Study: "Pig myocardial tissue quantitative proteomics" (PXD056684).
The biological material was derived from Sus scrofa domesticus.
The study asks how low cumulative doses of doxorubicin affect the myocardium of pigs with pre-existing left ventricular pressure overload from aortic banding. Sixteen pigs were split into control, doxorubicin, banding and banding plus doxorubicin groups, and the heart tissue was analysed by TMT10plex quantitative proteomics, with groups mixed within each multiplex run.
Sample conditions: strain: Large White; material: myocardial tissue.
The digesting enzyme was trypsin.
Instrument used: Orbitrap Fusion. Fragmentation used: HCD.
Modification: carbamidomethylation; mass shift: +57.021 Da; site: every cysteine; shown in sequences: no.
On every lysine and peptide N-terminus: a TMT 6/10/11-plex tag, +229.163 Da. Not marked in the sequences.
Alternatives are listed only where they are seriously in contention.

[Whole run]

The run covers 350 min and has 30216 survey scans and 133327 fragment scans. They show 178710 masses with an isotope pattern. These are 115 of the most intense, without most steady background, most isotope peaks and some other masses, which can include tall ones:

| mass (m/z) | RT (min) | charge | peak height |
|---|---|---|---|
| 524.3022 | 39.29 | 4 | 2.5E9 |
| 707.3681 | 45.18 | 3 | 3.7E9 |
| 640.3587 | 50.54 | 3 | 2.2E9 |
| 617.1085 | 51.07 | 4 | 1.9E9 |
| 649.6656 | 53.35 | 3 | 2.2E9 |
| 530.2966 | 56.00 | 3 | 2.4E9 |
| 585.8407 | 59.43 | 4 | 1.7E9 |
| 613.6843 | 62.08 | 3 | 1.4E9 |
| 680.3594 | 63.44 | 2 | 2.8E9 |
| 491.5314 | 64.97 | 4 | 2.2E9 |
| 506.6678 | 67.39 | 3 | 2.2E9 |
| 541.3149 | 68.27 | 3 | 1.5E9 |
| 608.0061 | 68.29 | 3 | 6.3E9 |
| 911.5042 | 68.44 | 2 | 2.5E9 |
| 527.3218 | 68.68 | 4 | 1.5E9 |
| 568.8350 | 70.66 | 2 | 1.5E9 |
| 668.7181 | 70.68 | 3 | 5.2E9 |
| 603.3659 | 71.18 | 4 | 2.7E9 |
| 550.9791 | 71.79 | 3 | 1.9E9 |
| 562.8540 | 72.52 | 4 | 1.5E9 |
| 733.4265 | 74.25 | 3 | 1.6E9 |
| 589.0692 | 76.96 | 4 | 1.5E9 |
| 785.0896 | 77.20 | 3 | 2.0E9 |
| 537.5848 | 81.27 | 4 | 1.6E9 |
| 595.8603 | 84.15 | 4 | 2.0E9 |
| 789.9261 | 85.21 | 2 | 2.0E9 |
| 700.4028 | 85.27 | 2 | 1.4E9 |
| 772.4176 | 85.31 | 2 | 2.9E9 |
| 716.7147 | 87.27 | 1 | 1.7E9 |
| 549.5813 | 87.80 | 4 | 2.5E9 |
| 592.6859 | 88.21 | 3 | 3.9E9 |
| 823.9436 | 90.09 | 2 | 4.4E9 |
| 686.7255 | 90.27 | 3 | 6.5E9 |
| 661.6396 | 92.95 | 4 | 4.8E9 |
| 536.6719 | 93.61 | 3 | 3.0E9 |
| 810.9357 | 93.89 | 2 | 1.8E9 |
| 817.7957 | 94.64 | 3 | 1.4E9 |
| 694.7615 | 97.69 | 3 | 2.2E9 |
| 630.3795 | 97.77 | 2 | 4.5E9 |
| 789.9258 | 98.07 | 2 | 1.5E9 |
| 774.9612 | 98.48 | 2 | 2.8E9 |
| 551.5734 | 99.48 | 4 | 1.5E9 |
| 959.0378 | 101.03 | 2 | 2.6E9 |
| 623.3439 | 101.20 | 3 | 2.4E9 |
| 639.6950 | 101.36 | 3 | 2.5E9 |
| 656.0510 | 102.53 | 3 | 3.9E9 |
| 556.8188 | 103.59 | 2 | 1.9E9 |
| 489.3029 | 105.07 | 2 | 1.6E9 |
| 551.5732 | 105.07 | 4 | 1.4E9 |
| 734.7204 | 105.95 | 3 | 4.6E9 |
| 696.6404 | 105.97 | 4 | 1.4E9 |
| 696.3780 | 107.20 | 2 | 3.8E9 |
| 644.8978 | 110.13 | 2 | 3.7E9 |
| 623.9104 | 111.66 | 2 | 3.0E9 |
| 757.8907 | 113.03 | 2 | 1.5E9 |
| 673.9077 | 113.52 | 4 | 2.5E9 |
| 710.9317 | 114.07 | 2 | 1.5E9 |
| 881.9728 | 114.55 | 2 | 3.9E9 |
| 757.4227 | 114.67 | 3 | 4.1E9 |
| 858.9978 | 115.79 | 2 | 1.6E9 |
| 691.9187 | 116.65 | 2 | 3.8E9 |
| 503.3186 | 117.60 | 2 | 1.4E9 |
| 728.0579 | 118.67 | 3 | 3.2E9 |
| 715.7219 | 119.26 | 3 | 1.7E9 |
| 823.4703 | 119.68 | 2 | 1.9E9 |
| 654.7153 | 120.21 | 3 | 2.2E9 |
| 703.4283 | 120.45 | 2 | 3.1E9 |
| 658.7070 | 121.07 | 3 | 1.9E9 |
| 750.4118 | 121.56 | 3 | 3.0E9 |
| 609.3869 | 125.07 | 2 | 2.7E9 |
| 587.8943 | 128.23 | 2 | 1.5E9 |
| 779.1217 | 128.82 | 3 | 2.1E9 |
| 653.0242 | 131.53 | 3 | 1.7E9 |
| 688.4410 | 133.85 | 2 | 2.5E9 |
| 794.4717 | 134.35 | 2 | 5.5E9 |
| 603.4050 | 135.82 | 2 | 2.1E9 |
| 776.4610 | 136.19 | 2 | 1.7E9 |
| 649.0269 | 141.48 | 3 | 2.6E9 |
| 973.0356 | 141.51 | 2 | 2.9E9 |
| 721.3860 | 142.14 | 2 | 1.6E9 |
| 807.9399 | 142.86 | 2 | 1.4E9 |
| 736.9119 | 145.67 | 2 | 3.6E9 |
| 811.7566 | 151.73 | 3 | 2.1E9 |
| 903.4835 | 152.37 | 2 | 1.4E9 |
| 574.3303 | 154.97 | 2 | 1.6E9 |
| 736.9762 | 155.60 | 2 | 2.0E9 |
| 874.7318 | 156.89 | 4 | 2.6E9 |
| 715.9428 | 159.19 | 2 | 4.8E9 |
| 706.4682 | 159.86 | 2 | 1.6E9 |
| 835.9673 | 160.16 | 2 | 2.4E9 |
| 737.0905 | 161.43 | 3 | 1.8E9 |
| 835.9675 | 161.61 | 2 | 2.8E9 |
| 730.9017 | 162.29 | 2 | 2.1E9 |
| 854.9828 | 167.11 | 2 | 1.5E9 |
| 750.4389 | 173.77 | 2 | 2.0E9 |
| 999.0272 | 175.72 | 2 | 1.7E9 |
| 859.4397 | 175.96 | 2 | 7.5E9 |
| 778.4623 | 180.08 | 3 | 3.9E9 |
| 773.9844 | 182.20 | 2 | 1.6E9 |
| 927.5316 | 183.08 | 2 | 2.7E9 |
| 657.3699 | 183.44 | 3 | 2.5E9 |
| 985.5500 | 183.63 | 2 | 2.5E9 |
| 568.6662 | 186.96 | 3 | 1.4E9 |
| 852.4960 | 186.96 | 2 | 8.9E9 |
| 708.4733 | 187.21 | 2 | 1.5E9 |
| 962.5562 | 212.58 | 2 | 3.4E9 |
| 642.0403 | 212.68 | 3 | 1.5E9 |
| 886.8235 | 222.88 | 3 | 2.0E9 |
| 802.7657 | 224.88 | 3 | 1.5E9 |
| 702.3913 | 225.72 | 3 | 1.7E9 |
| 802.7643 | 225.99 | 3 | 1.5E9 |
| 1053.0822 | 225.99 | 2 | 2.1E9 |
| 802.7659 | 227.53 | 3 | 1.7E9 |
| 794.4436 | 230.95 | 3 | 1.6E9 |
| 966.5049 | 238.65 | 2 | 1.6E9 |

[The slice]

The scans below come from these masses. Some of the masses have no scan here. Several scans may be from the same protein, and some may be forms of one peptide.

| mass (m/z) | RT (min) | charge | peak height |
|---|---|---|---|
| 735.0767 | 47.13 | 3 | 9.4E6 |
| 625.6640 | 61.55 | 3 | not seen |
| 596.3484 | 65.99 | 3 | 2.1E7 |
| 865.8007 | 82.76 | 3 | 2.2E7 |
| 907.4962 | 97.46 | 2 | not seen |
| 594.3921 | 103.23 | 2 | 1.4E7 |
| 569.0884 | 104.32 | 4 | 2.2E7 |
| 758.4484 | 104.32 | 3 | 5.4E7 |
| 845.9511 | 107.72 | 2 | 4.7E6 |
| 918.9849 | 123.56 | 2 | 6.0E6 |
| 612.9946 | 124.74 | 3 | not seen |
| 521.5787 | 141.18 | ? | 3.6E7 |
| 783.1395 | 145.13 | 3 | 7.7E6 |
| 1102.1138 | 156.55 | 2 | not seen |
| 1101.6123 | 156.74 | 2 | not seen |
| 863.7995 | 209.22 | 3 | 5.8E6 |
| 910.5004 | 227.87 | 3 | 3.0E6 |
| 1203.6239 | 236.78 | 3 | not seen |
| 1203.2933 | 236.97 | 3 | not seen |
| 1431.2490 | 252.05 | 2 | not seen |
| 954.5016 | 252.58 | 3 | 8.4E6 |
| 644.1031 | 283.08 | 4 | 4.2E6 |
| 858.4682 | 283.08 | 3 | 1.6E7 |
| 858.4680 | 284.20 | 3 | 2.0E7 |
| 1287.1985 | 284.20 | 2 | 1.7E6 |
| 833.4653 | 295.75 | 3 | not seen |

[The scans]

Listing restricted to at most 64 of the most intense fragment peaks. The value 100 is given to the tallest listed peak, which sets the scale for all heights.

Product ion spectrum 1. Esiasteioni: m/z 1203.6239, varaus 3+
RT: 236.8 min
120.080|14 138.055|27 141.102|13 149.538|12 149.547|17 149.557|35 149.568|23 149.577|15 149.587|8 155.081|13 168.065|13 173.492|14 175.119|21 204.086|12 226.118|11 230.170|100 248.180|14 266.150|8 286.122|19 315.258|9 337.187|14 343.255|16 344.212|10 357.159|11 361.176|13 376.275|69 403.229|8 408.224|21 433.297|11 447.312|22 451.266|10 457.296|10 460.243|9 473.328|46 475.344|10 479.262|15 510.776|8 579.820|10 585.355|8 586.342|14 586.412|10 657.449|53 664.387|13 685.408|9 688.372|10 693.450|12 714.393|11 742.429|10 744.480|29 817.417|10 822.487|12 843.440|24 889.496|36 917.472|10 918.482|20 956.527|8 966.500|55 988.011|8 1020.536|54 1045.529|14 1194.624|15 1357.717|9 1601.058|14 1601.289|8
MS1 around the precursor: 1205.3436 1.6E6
ID: IQDVGFMPMGAVAPGAPPAAAAPEATEEDLPK at M+2
How sure: fairly confident, 90%
Ion assignments: 230.170 is intact tag, 376.275 is y1, 1020.536 is b7, 473.328 is y2, 889.496 is b6, 408.224 is internal PPAAA, 918.482 is y16++, 286.122 is internal PMG, 343.255 is b1, 479.262 is internal PPAAAA, 120.080 is F immonium, 337.187 is internal APPA, 586.342 is b3, 357.159 is internal PMGA, 226.118 is internal APG, 586.412 is y3, 742.429 is b5, 315.258 is a1, 685.408 is b4, 266.150 is internal APP

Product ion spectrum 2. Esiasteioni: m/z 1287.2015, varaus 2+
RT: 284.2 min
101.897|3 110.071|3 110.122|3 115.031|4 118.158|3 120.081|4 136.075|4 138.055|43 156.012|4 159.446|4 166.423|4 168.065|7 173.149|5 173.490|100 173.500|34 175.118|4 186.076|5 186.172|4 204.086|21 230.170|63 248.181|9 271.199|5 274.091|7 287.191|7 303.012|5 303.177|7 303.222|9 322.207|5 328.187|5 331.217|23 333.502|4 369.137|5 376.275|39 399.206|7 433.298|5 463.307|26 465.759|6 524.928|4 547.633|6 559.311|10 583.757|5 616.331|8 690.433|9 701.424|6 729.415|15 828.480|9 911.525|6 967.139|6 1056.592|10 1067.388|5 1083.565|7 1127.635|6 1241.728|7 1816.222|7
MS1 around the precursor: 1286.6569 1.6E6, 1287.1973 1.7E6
ID: TPMGIVLDALEQQEENISK
How sure: confident, 99%
Ion assignments: 230.170 is intact tag, 376.275 is y1, 463.307 is y2, 331.217 is b1, 729.415 is b5, 559.311 is b3, 1056.592 is b8, 303.222 is a1, 828.480 is b6, 690.433 is y4, 616.331 is b4, 399.206 is internal PMGI, 1127.635 is b9, 701.424 is a5, 328.187 is internal VLD

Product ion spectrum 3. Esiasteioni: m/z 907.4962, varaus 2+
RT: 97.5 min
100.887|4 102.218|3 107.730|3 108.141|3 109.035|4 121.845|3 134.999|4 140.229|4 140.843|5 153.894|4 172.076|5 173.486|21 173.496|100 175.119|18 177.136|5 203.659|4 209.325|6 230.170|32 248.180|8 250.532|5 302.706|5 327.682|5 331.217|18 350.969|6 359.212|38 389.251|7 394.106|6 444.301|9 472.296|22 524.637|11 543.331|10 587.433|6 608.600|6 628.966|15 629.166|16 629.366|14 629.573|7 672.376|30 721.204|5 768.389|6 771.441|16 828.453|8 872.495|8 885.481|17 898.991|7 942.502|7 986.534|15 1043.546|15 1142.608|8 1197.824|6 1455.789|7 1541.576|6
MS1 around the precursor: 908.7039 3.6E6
ID: EIAEVTGGPVNETLR
How sure: confident, 99%
Ion assignments: 359.212 is b1, 230.170 is intact tag, 672.376 is b4, 472.296 is b2, 331.217 is a1, 175.119 is y1, 885.481 is y8, 771.441 is b5, 1043.546 is y10, 986.534 is b8, 543.331 is b3, 444.301 is a2, 872.495 is b6, 1142.608 is y11, 828.453 is y7, 389.251 is y3, 898.991 is precursor-NH3++, 942.502 is y9, 1455.789 is y14

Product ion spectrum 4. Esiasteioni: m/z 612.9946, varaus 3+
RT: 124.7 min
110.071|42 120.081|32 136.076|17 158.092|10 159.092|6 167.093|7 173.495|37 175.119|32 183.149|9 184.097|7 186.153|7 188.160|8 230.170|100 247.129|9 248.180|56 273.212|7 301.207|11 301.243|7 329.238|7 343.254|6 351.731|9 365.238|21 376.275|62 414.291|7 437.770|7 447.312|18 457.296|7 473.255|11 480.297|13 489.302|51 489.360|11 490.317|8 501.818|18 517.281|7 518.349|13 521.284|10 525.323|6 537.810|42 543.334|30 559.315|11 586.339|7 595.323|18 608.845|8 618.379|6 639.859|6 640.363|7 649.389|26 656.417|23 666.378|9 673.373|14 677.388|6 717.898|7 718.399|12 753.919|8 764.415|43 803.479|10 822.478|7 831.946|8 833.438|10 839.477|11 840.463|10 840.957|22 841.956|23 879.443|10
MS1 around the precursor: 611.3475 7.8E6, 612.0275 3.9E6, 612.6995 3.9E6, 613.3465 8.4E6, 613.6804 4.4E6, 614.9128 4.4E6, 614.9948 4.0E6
ID: ENISISSDQLAQFR
How sure: fairly confident, 90%
Ion assignments: 230.170 is intact tag, 120.081 is F immonium, 175.119 is y1, 673.373 is b4, 473.255 is b2, 158.092 is y1-NH3, 521.284 is y4, 586.339 is b3

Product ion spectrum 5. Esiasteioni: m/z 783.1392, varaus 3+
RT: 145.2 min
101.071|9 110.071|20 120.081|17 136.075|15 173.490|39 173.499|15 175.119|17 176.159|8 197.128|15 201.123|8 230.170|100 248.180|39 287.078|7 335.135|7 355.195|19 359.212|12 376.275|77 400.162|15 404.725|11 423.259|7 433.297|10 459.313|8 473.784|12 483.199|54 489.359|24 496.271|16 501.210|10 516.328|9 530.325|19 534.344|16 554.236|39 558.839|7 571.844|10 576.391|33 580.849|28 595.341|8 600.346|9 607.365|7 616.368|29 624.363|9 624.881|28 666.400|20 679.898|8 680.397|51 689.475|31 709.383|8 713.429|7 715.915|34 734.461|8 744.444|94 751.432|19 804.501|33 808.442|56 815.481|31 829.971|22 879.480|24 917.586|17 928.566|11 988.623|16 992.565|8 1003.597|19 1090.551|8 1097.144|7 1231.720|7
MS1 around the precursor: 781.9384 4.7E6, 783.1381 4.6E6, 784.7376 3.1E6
ID: EKETLTAQALDLSLK
How sure: confident, 99%
Ion assignments: 230.170 is intact tag, 376.275 is y1, 680.397 is b8++, 715.915 is b9++, 804.501 is y5, 576.391 is y3, 689.475 is y4, 616.368 is b7++, 580.849 is b6++, 489.359 is y2, 829.971 is b11++, 530.325 is b5++, 917.586 is y6, 988.623 is y7, 359.212 is b1, 473.784 is b4++, 571.844 is b6-H2O++, 101.071 is Q immonium, 1231.720 is b7, 558.839 is y8++, 423.259 is b3++, 607.365 is b7-H2O++

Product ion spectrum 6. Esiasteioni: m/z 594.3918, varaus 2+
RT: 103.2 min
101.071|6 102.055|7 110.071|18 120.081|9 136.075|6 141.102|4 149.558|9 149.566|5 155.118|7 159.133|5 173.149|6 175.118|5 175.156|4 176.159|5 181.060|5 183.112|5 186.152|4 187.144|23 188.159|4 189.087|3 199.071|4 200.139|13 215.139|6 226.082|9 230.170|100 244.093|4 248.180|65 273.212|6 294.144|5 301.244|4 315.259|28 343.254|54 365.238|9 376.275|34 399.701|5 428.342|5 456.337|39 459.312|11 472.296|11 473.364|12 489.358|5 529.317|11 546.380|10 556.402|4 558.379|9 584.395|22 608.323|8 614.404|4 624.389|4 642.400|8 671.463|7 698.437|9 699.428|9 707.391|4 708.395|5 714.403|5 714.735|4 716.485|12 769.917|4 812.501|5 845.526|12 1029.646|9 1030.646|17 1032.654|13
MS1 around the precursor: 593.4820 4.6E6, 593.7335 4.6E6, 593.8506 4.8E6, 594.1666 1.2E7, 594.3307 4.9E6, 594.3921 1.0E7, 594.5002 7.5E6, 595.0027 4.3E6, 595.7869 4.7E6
ID: IEGIGLK
How sure: confident, 99%
Ion assignments: 230.170 is intact tag, 343.254 is b1, 376.275 is y1, 315.259 is a1, 845.526 is y6, 716.485 is y5, 529.317 is b3, 472.296 is b2, 546.380 is y3, 699.428 is b5, 642.400 is b4, 102.055 is E immonium, 812.501 is b6, 489.358 is y2, 614.404 is a4, 624.389 is b4-H2O

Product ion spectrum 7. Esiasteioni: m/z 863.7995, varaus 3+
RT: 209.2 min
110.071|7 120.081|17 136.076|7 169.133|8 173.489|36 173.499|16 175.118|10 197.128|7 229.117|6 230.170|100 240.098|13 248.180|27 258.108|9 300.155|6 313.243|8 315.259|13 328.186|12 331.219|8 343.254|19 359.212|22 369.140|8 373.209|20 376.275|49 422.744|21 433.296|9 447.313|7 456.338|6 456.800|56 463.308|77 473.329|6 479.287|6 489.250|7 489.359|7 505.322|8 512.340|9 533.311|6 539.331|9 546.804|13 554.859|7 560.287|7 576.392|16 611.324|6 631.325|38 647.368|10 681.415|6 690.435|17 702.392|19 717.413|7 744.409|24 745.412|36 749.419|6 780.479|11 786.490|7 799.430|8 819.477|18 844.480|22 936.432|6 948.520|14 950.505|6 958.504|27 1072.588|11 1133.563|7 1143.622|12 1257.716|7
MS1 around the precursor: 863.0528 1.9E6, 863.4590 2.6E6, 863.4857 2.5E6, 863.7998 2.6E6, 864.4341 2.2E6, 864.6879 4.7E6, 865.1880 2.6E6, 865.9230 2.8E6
Against scan 2, this peptide measures about 15.99 Da heavier. The peaks in common include that scan's b1, y1, y2 and y4. Moved by the same mass: that scan's b5 to 745.412, b6 to 844.480, b8 to 1072.588, b9 to 1143.622.
ID: TPM(ox)GIVLDALEQQEENISK
How sure: confident, 99%
Ion assignments: 230.170 is intact tag, 463.308 is y2, 376.275 is y1, 745.412 is b5, 844.480 is b6, 819.477 is y5, 690.435 is y4, 576.392 is y3, 948.520 is y6, 328.186 is internal VLD, 1143.622 is b9, 1072.588 is b8, 780.479 is b6-CH4SO, 331.219 is b1, 717.413 is a5, 681.415 is b5-CH4SO, 300.155 is internal LDA
Further peaks fit a co-eluting peptide: SGDAAIVDMVPGKPMCVESFSDYPPLGR, charge 4, m/z 864.19; its peaks: 175.118 is y1, 489.250 is b3, 539.331 is y5, 560.287 is b4, 631.325 is b5, 702.392 is y6, 744.409 is b6, 958.504 is b8

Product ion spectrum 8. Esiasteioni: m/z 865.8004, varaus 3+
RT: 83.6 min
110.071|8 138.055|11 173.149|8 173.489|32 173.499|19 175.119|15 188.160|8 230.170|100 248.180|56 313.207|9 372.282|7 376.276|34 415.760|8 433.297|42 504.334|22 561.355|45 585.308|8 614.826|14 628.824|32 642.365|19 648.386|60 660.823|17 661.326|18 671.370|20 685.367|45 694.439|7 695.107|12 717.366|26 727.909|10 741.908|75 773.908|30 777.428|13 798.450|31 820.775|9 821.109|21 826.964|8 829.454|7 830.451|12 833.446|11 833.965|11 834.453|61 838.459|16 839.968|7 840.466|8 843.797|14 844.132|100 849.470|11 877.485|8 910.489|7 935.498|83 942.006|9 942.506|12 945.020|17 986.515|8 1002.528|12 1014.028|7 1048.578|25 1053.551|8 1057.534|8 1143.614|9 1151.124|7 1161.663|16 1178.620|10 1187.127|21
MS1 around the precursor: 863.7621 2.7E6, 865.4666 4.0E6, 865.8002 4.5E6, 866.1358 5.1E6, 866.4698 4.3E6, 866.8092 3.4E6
ID: no reliable match

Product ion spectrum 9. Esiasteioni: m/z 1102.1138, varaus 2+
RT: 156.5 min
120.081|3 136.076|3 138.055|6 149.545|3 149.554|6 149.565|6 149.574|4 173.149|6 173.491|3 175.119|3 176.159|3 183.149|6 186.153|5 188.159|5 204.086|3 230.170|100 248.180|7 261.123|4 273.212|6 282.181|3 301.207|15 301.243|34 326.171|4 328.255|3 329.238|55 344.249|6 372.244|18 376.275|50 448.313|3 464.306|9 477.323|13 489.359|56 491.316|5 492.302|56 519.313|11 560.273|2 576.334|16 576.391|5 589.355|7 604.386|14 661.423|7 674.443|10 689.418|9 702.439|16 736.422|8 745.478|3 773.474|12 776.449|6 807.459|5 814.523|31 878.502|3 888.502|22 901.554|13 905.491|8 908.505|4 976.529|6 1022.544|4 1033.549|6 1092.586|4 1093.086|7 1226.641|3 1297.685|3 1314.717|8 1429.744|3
ID: VYPIAN(deam)GNNQSPIDIK at M+1
How sure: fairly confident, 90%
Ion assignments: 230.170 is intact tag, 492.302 is b2, 489.359 is y2, 329.238 is b1, 376.275 is y1, 301.243 is a1, 814.523 is y5, 888.502 is b6, 702.439 is b4, 604.386 is y3, 901.554 is y6, 773.474 is b5, 674.443 is a4, 464.306 is a2, 1314.717 is y10, 589.355 is b3, 326.171 is internal PID, 261.123 is internal YP, 1429.744 is y11, 1297.685 is y10-NH3, 282.181 is internal PIA, 745.478 is a5, 136.076 is Y immonium

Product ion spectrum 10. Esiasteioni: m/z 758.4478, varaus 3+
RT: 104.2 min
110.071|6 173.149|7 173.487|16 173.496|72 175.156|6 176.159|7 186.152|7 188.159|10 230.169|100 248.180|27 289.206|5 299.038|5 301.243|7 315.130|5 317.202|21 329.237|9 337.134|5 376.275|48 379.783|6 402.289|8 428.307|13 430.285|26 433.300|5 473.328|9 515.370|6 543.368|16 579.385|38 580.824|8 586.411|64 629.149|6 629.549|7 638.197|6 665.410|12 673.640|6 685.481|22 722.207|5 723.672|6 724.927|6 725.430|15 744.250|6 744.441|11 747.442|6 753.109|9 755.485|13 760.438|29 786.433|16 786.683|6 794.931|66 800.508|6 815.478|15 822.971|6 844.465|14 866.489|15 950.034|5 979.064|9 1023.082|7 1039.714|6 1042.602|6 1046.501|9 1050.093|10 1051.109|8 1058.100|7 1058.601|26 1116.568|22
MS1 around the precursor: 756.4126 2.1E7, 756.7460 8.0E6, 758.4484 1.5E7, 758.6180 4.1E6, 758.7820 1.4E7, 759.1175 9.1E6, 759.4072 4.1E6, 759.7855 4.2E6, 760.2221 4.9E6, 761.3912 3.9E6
ID: SLLSNAEGDKDVPIK
How sure: confident, 99%
Ion assignments: 230.169 is intact tag, 794.931 is b11++, 586.411 is y3, 376.275 is y1, 579.385 is y6++, 430.285 is b2, 1116.568 is b9, 685.481 is y4, 317.202 is b1, 543.368 is b3, 815.478 is b6, 844.465 is b12++, 665.410 is y8++, 744.441 is b5, 979.064 is y14++, 402.289 is a2, 800.508 is y5, 515.370 is a3, 289.206 is a1, 315.130 is internal NAE

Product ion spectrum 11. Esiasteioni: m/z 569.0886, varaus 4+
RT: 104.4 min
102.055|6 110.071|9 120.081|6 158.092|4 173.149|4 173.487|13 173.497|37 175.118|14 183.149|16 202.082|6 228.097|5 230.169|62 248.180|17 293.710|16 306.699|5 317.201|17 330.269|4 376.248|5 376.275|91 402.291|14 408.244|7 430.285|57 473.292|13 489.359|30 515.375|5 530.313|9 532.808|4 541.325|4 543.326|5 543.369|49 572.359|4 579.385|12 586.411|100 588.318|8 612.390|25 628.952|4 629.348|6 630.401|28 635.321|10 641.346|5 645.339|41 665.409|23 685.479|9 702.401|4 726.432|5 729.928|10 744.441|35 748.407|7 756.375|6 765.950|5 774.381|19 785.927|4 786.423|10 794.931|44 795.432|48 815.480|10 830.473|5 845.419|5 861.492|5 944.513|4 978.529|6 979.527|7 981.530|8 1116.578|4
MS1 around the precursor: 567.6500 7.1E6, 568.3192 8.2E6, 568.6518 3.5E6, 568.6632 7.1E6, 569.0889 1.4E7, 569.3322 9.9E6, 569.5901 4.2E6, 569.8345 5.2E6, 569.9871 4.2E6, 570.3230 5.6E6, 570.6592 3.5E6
The same neutral mass as scan 10, in a different charge state and at about the same time. Shared peaks include scan 10's b6, b9, b11++, y1, y3, y4, y6++ and y8++.
ID: SLLSNAEGDKDVPIK
How sure: confident, 99%
Ion assignments: 586.411 is y3, 376.275 is y1, 230.169 is intact tag, 430.285 is b2, 543.369 is b3, 795.432 is b11++ iso1, 794.931 is b11++, 645.339 is internal GDKD, 744.441 is b5, 489.359 is y2, 630.401 is b4, 612.390 is b4-H2O, 665.409 is y8++, 317.201 is b1, 293.710 is y3++, 402.291 is a2, 473.292 is internal DK, 579.385 is y6++, 815.480 is b6, 786.423 is b11-NH3++, 729.928 is y9++, 685.479 is y4, 530.313 is internal GDK, 588.318 is internal DKD, 202.082 is internal SN, 102.055 is E immonium, 515.375 is a3, 726.432 is b5-H2O, 1116.578 is b9, 572.359 is internal KDV, 785.927 is b11-H2O++

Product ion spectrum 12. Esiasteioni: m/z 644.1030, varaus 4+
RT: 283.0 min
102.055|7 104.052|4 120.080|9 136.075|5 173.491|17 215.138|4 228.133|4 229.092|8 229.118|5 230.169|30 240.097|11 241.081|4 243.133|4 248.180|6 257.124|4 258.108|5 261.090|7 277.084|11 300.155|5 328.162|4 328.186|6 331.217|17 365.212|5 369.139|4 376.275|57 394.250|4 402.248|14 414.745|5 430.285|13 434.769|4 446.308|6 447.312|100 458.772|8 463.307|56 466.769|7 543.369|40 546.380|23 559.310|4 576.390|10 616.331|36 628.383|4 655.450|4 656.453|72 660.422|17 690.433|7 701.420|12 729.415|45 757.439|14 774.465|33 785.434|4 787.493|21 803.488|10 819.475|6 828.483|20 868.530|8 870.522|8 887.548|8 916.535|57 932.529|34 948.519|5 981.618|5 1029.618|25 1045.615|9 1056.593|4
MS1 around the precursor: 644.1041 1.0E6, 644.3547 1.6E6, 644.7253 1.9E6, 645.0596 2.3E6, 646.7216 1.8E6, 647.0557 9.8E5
Same neutral mass as scan 2, in a different charge state. The peaks in common include scan 2's b3, b4, b5, b6, b8, y1, y2 and y4.
ID: TPMGIVLDALEQQEENISK
How sure: confident, 99%
Ion assignments: 376.275 is y1, 463.307 is y2, 729.415 is b5, 616.331 is b4, 230.169 is intact tag, 828.483 is b6, 331.217 is b1, 701.420 is a5, 576.390 is y3, 690.433 is y4, 102.055 is E immonium, 819.475 is y5, 328.186 is internal VLD, 948.519 is y6, 300.155 is internal LDA, 1056.593 is b8, 104.052 is M immonium, 559.310 is b3
Further peaks fit a co-eluting peptide: TVLIM(ox)ELINNVAK, charge 3, m/z 644.73; its peaks: 430.285 is b2, 447.312 is y2, 543.369 is b3, 546.380 is y3, 656.453 is b4, 660.422 is y4, 774.465 is y5, 803.488 is b5, 887.548 is y6, 932.529 is b6, 1045.615 is b7

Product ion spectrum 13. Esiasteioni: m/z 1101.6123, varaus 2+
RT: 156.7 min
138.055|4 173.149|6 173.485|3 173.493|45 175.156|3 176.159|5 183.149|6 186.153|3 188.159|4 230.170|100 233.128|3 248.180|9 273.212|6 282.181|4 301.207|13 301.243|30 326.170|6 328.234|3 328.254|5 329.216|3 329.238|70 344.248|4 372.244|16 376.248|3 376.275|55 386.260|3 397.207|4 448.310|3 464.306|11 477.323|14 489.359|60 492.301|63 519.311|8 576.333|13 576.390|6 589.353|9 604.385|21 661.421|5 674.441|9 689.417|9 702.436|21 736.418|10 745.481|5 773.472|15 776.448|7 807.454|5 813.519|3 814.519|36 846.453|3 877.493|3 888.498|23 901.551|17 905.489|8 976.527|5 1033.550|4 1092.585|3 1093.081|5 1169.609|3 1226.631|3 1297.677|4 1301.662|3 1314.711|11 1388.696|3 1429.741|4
ID: VYPIAN(deam)GNNQSPIDIK
How sure: confident, 99%
Ion assignments: 230.170 is intact tag, 329.238 is b1, 492.301 is b2, 489.359 is y2, 376.275 is y1, 814.519 is y5, 301.243 is a1, 888.498 is b6, 702.436 is b4, 604.385 is y3, 901.551 is y6, 773.472 is b5, 1314.711 is y10, 464.306 is a2, 674.441 is a4, 589.353 is b3, 326.170 is internal PID, 745.481 is a5, 1429.741 is y11, 397.207 is internal PIAN(deam), 282.181 is internal PIA, 1301.662 is b10, 1388.696 is b11

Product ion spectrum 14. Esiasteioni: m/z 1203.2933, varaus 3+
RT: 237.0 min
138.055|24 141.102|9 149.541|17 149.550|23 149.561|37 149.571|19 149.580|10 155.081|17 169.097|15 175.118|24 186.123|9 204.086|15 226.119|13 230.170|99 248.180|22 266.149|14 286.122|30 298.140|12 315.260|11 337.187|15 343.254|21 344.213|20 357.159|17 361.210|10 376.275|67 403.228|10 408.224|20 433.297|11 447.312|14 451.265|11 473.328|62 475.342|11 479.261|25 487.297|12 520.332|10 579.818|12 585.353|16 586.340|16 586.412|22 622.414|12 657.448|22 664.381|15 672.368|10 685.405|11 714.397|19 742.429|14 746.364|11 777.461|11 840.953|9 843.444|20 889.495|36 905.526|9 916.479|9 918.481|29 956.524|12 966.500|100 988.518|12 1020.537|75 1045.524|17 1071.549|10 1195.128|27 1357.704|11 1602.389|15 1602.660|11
ID: IQDVGFMPMGAVAPGAPPAAAAPEATEEDLPK at M+1
How sure: fairly confident, 90%
Ion assignments: 230.170 is intact tag, 1020.537 is b7, 376.275 is y1, 473.328 is y2, 889.495 is b6, 286.122 is internal PMG, 918.481 is y16++, 479.261 is internal PPAAAA, 586.412 is y3, 343.254 is b1, 408.224 is internal PPAAA, 357.159 is internal PMGA, 586.340 is b3, 337.187 is internal APPA, 742.429 is b5, 266.149 is internal APP, 226.119 is internal APG, 298.140 is internal APE, 1357.704 is y10, 315.260 is a1, 685.405 is b4

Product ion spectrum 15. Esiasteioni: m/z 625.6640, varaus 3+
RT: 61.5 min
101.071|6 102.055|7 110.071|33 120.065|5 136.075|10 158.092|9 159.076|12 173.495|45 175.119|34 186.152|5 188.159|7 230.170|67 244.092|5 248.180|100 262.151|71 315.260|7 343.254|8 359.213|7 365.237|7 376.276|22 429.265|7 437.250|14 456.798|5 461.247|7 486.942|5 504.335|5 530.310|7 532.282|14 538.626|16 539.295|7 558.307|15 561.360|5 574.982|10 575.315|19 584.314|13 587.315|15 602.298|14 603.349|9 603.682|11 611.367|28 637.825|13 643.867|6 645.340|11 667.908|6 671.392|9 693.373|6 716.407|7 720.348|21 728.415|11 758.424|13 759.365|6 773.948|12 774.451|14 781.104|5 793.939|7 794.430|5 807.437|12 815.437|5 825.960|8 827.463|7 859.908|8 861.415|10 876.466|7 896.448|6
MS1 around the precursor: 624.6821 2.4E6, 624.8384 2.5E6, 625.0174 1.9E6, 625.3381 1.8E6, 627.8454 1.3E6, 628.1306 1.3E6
ID: AQELGSTQDALASAQR
How sure: fairly confident, 90%
Ion assignments: 230.170 is intact tag, 175.119 is y1, 558.307 is b3, 532.282 is y5, 728.415 is b5, 671.392 is b4, 158.092 is y1-NH3, 102.055 is E immonium, 716.407 is y7, 429.265 is b2, 461.247 is y4, 530.310 is a3, 101.071 is Q immonium, 815.437 is b6

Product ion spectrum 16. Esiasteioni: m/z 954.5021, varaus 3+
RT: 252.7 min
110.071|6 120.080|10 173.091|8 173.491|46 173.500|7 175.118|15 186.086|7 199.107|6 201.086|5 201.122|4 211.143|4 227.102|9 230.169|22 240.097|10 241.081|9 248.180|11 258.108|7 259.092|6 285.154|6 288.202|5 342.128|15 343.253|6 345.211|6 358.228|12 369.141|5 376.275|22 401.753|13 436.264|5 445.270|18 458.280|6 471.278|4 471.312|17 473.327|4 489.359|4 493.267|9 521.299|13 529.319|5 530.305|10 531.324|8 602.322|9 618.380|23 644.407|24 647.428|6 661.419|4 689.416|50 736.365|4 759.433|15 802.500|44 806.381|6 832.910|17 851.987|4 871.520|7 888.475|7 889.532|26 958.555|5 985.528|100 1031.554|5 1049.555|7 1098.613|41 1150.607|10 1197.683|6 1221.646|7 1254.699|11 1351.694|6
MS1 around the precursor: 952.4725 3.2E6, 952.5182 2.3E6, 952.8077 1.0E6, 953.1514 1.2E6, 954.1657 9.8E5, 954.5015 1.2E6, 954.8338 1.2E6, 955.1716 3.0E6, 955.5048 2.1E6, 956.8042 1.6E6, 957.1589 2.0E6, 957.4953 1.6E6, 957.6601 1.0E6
ID: QLFALSCTAEEQGVLPEDLSGVIR
How sure: confident, 99%
Ion assignments: 985.528 is y9, 689.416 is b4, 802.500 is b5, 1098.613 is y10, 889.532 is b6, 644.407 is y6, 618.380 is b3, 230.169 is intact tag, 471.312 is b2, 175.118 is y1, 759.433 is y7, 342.128 is internal PED, 358.228 is b1, 1254.699 is y12, 240.097 is internal EQ-H2O, 120.080 is F immonium, 1150.607 is b8, 241.081 is internal EE-H2O, 493.267 is y9++, 227.102 is internal PE, 531.324 is y5, 173.091 is internal TA, 186.086 is internal QG, 1221.646 is b9, 888.475 is y8, 258.108 is internal EQ, 871.520 is b6-H2O, 1049.555 is b7, 285.154 is internal QGV, 199.107 is internal PE-CO, 1197.683 is y11, 259.092 is internal EE, 201.086 is internal AE, 288.202 is y2, 1031.554 is b7-H2O, 211.143 is internal LP, 201.122 is internal LS, 661.419 is a4

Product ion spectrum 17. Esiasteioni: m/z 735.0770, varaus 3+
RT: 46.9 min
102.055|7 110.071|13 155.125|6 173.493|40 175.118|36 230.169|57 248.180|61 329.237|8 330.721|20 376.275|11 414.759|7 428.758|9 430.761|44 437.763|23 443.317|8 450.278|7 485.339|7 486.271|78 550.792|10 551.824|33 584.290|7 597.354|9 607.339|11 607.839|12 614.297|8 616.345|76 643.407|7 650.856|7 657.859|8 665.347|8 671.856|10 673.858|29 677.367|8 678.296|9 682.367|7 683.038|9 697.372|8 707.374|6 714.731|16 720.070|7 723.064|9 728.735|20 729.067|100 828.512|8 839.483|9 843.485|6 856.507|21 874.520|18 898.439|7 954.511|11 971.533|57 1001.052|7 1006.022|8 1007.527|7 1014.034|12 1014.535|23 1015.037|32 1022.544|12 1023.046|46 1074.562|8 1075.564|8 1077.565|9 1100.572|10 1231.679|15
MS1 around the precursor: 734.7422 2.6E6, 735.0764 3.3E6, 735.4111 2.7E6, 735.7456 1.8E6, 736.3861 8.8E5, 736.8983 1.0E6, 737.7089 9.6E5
ID: EEVQTLREEAEKQR
How sure: fairly confident, 90%
Ion assignments: 729.067 is precursor-H2O+++, 486.271 is y6-H2O++, 230.169 is intact tag, 430.761 is y5++, 175.118 is y1, 330.721 is y3++, 550.792 is y7-H2O++, 697.372 is b4-H2O, 643.407 is y3-NH3, 102.055 is E immonium, 843.485 is y5-NH3

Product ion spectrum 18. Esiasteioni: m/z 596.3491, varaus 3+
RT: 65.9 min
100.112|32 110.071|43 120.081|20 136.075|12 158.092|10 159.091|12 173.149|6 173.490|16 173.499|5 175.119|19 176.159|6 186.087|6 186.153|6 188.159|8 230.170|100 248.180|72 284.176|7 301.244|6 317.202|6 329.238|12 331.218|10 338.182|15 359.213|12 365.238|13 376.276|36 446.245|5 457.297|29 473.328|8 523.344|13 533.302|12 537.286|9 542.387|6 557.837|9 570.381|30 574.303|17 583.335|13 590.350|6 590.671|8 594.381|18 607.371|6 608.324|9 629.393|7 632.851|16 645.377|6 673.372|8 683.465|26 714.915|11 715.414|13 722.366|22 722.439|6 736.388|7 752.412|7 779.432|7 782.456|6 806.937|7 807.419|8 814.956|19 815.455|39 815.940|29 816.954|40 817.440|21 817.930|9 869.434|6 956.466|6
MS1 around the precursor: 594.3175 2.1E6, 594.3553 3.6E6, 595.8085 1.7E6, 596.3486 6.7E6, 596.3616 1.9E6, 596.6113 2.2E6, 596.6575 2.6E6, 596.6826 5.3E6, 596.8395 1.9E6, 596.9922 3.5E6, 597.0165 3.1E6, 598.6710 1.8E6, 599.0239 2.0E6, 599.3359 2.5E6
ID: none found
Some peaks fit a peptide that may have been co-isolated: SYGANFSWNKR, charge 3, m/z 596.66; its peaks: 175.119 is y1, 537.286 is b3, 608.324 is b4, 722.366 is b5, 869.434 is b6, 956.466 is b7

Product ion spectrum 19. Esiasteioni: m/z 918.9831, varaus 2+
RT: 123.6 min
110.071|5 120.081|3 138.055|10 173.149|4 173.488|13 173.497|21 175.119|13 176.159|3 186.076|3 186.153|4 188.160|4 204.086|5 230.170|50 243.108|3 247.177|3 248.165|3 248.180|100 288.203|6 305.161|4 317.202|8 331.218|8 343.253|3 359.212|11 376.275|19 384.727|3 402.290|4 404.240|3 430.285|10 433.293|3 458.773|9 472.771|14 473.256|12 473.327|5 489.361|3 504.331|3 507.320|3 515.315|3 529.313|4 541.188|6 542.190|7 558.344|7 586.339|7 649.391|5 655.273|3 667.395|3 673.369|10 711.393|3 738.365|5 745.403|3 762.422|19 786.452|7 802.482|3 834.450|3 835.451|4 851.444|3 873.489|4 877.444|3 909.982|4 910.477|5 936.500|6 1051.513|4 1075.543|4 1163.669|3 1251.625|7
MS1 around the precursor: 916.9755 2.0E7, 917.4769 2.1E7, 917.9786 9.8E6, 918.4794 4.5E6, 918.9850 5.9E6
Same neutral mass as scan 4, at another charge. Shared peaks include scan 4's b2, b3, b4 and y1.
ID: ENISISSDQLAQFR
How sure: confident, 99%
Ion assignments: 230.170 is intact tag, 762.422 is y6, 175.119 is y1, 473.256 is b2, 359.212 is b1, 673.369 is b4, 331.218 is a1, 786.452 is b5, 1251.625 is y11, 558.344 is a3, 586.339 is b3, 910.477 is precursor-NH3++, 1051.513 is y9, 1075.543 is b8, 305.161 is y2-NH3, 909.982 is precursor-H2O++, 873.489 is b6, 120.081 is F immonium, 877.444 is y7, 745.403 is y6-NH3

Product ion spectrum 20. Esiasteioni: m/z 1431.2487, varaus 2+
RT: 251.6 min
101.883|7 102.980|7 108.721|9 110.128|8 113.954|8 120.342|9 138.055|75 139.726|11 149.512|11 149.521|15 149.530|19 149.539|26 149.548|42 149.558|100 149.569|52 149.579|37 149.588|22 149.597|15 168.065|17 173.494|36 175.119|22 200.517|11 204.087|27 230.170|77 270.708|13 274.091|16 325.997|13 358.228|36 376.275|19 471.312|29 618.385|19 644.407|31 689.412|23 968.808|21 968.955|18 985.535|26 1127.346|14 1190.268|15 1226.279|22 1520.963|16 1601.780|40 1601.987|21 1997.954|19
The same neutral mass as scan 16, in a different charge state. The peaks in common include scan 16's b1, b2, b3, b4, y1, y6 and y9.
ID: QLFALSCTAEEQGVLPEDLSGVIR
How sure: fairly confident, 90%
Ion assignments: 230.170 is intact tag, 358.228 is b1, 644.407 is y6, 471.312 is b2, 985.535 is y9, 689.412 is b4, 175.119 is y1, 618.385 is b3

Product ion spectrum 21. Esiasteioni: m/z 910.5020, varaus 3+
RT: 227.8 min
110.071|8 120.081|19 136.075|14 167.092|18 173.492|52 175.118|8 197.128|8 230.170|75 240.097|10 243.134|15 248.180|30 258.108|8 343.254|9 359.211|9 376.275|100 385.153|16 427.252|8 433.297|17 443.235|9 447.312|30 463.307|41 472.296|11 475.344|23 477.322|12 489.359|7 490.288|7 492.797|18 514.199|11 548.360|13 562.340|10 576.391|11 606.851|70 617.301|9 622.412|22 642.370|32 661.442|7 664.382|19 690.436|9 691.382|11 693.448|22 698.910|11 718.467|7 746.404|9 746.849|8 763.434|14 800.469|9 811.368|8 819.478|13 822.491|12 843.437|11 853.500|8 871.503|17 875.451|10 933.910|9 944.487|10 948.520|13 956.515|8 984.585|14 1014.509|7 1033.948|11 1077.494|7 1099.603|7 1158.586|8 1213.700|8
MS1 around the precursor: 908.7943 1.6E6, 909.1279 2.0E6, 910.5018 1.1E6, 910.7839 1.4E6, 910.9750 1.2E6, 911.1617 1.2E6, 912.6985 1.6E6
Against scan 2, this peptide measures about 156.10 Da heavier. The peaks in common include that scan's y1, y2 and y4. Moved by the same mass: scan 2's b6 to 984.585 (b7 here).
ID: RTPMGIVLDALEQQEENISK
How sure: confident, 98%
Ion assignments: 376.275 is y1, 230.170 is intact tag, 606.851 is b9++, 463.307 is y2, 642.370 is b10++, 492.797 is b7++, 984.585 is b7, 763.434 is b12++, 948.520 is y6, 819.478 is y5, 576.391 is y3, 698.910 is b11++, 690.436 is y4

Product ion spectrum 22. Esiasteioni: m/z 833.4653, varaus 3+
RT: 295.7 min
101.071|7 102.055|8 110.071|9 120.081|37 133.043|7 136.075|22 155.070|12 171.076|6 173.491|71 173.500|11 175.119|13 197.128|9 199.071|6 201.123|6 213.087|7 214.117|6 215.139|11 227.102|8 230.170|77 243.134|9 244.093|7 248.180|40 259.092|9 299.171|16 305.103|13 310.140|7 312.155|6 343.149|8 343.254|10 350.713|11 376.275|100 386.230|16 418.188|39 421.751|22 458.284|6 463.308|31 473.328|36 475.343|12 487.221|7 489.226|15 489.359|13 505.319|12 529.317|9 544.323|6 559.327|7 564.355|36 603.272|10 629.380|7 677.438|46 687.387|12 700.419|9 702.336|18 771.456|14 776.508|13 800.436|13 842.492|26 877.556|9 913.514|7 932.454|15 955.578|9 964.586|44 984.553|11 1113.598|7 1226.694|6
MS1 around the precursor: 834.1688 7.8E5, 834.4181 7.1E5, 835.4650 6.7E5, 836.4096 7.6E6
ID: LSAQAAALTSELEALNAALQQR
How sure: confident, 99%
Ion assignments: 230.170 is intact tag, 473.328 is a3, 842.492 is b7, 771.456 is b6, 800.436 is y7, 175.119 is y1, 984.553 is y9, 343.254 is b1, 955.578 is b8, 700.419 is b5, 102.055 is E immonium, 1113.598 is y10, 629.380 is b4, 101.071 is Q immonium, 913.514 is y8, 544.323 is y4, 1226.694 is y11

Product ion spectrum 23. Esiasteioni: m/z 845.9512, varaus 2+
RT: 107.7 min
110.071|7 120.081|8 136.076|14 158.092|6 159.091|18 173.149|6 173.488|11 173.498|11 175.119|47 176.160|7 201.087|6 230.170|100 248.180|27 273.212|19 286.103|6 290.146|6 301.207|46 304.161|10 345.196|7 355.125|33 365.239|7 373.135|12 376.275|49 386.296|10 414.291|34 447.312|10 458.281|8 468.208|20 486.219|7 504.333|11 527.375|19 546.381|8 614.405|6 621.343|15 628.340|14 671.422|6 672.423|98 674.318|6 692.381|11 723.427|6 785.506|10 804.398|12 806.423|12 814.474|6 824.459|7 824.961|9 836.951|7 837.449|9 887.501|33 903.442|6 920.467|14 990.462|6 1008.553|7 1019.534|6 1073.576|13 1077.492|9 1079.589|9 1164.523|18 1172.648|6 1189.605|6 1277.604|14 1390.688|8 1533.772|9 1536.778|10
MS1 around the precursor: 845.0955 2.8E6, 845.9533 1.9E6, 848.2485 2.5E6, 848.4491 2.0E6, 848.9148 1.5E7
ID: ALLSSGEWVQSER
How sure: confident, 99%
Ion assignments: 230.170 is intact tag, 175.119 is y1, 301.207 is b1, 414.291 is b2, 887.501 is b7, 273.212 is a1, 527.375 is b3, 1164.523 is y10, 159.091 is W immonium, 1277.604 is y11, 1073.576 is b8, 804.398 is y6, 304.161 is y2, 386.296 is a2, 1077.492 is y9, 837.449 is precursor-H2O++ iso1, 1390.688 is y12, 836.951 is precursor-H2O++, 158.092 is y1-NH3, 990.462 is y8, 614.405 is b4, 1172.648 is b9

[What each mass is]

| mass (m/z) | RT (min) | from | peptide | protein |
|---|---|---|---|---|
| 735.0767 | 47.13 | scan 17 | EEVQTLREEAEKQR | NUMA1 |
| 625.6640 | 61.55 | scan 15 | AQELGSTQDALASAQR | NUMA1 |
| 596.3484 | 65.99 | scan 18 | not assigned | - |
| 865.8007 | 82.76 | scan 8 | not assigned | - |
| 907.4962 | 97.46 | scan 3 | EIAEVTGGPVNETLR | MLYCD |
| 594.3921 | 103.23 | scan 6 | IEGIGLK | ARL6IP5 |
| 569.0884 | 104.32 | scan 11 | SLLSNAEGDKDVPIK | CA1 |
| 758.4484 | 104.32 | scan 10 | SLLSNAEGDKDVPIK | CA1 |
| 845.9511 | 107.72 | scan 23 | ALLSSGEWVQSER | MLYCD |
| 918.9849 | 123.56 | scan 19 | ENISISSDQLAQFR | CA1 |
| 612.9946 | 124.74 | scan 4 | ENISISSDQLAQFR | CA1 |
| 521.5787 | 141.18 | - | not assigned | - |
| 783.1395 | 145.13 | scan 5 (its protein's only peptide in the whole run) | EKETLTAQALDLSLK | Inter-alpha-trypsin inhibitor heavy chain H3 (A0A480KGP4) (rests on one peptide) |
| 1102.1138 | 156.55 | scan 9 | VYPIAN(deam)GNNQSPIDIK at M+1 | CA1 |
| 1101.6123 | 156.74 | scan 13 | VYPIAN(deam)GNNQSPIDIK | CA1 |
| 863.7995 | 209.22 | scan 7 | TPM(ox)GIVLDALEQQEENISK | ARL6IP5 |
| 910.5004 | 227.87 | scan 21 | RTPMGIVLDALEQQEENISK | ARL6IP5 |
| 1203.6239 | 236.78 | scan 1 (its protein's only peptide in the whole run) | IQDVGFMPMGAVAPGAPPAAAAPEATEEDLPK at M+2 | Large ribosomal subunit protein bL12m (A0A8D0SYT6) (rests on one peptide) |
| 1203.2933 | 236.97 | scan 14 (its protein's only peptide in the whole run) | IQDVGFMPMGAVAPGAPPAAAAPEATEEDLPK at M+1 | Large ribosomal subunit protein bL12m (A0A8D0SYT6) (rests on one peptide) |
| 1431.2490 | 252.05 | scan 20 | QLFALSCTAEEQGVLPEDLSGVIR | GNAI2 |
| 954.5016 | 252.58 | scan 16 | QLFALSCTAEEQGVLPEDLSGVIR | GNAI2 |
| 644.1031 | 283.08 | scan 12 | TPMGIVLDALEQQEENISK | ARL6IP5 |
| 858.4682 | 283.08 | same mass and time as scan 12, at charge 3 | TPMGIVLDALEQQEENISK | ARL6IP5 |
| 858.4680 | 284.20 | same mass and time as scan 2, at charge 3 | TPMGIVLDALEQQEENISK | ARL6IP5 |
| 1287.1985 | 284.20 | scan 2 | TPMGIVLDALEQQEENISK | ARL6IP5 |
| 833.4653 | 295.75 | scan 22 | LSAQAAALTSELEALNAALQQR | NUMA1 |

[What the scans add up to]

- Scans 2, 6, 7, 12 and 21: 3 peptides of PRA1 family protein 3 (ARL6IP5, Q56P28). These scans cover residues 152-178 of its 188 residues.
- Scans 3 and 23: 2 peptides of Malonyl-CoA decarboxylase, mitochondrial (MLYCD, D2D0E6). These scans cover residues 368-395 of its 499 residues.
- Scans 4, 9, 10, 11, 13 and 19: 3 peptides of Carbonic anhydrase (CA1, A0A8D0JYP3). These scans cover residues 26-41 and 221-249 of its 267 residues.
- Scans 15, 17 and 22: 3 peptides of Nuclear mitotic apparatus protein 1 (NUMA1, A0A0B8RSH5). These scans cover residues 495-516, 1172-1187 and 1289-1302 of its 2088 residues.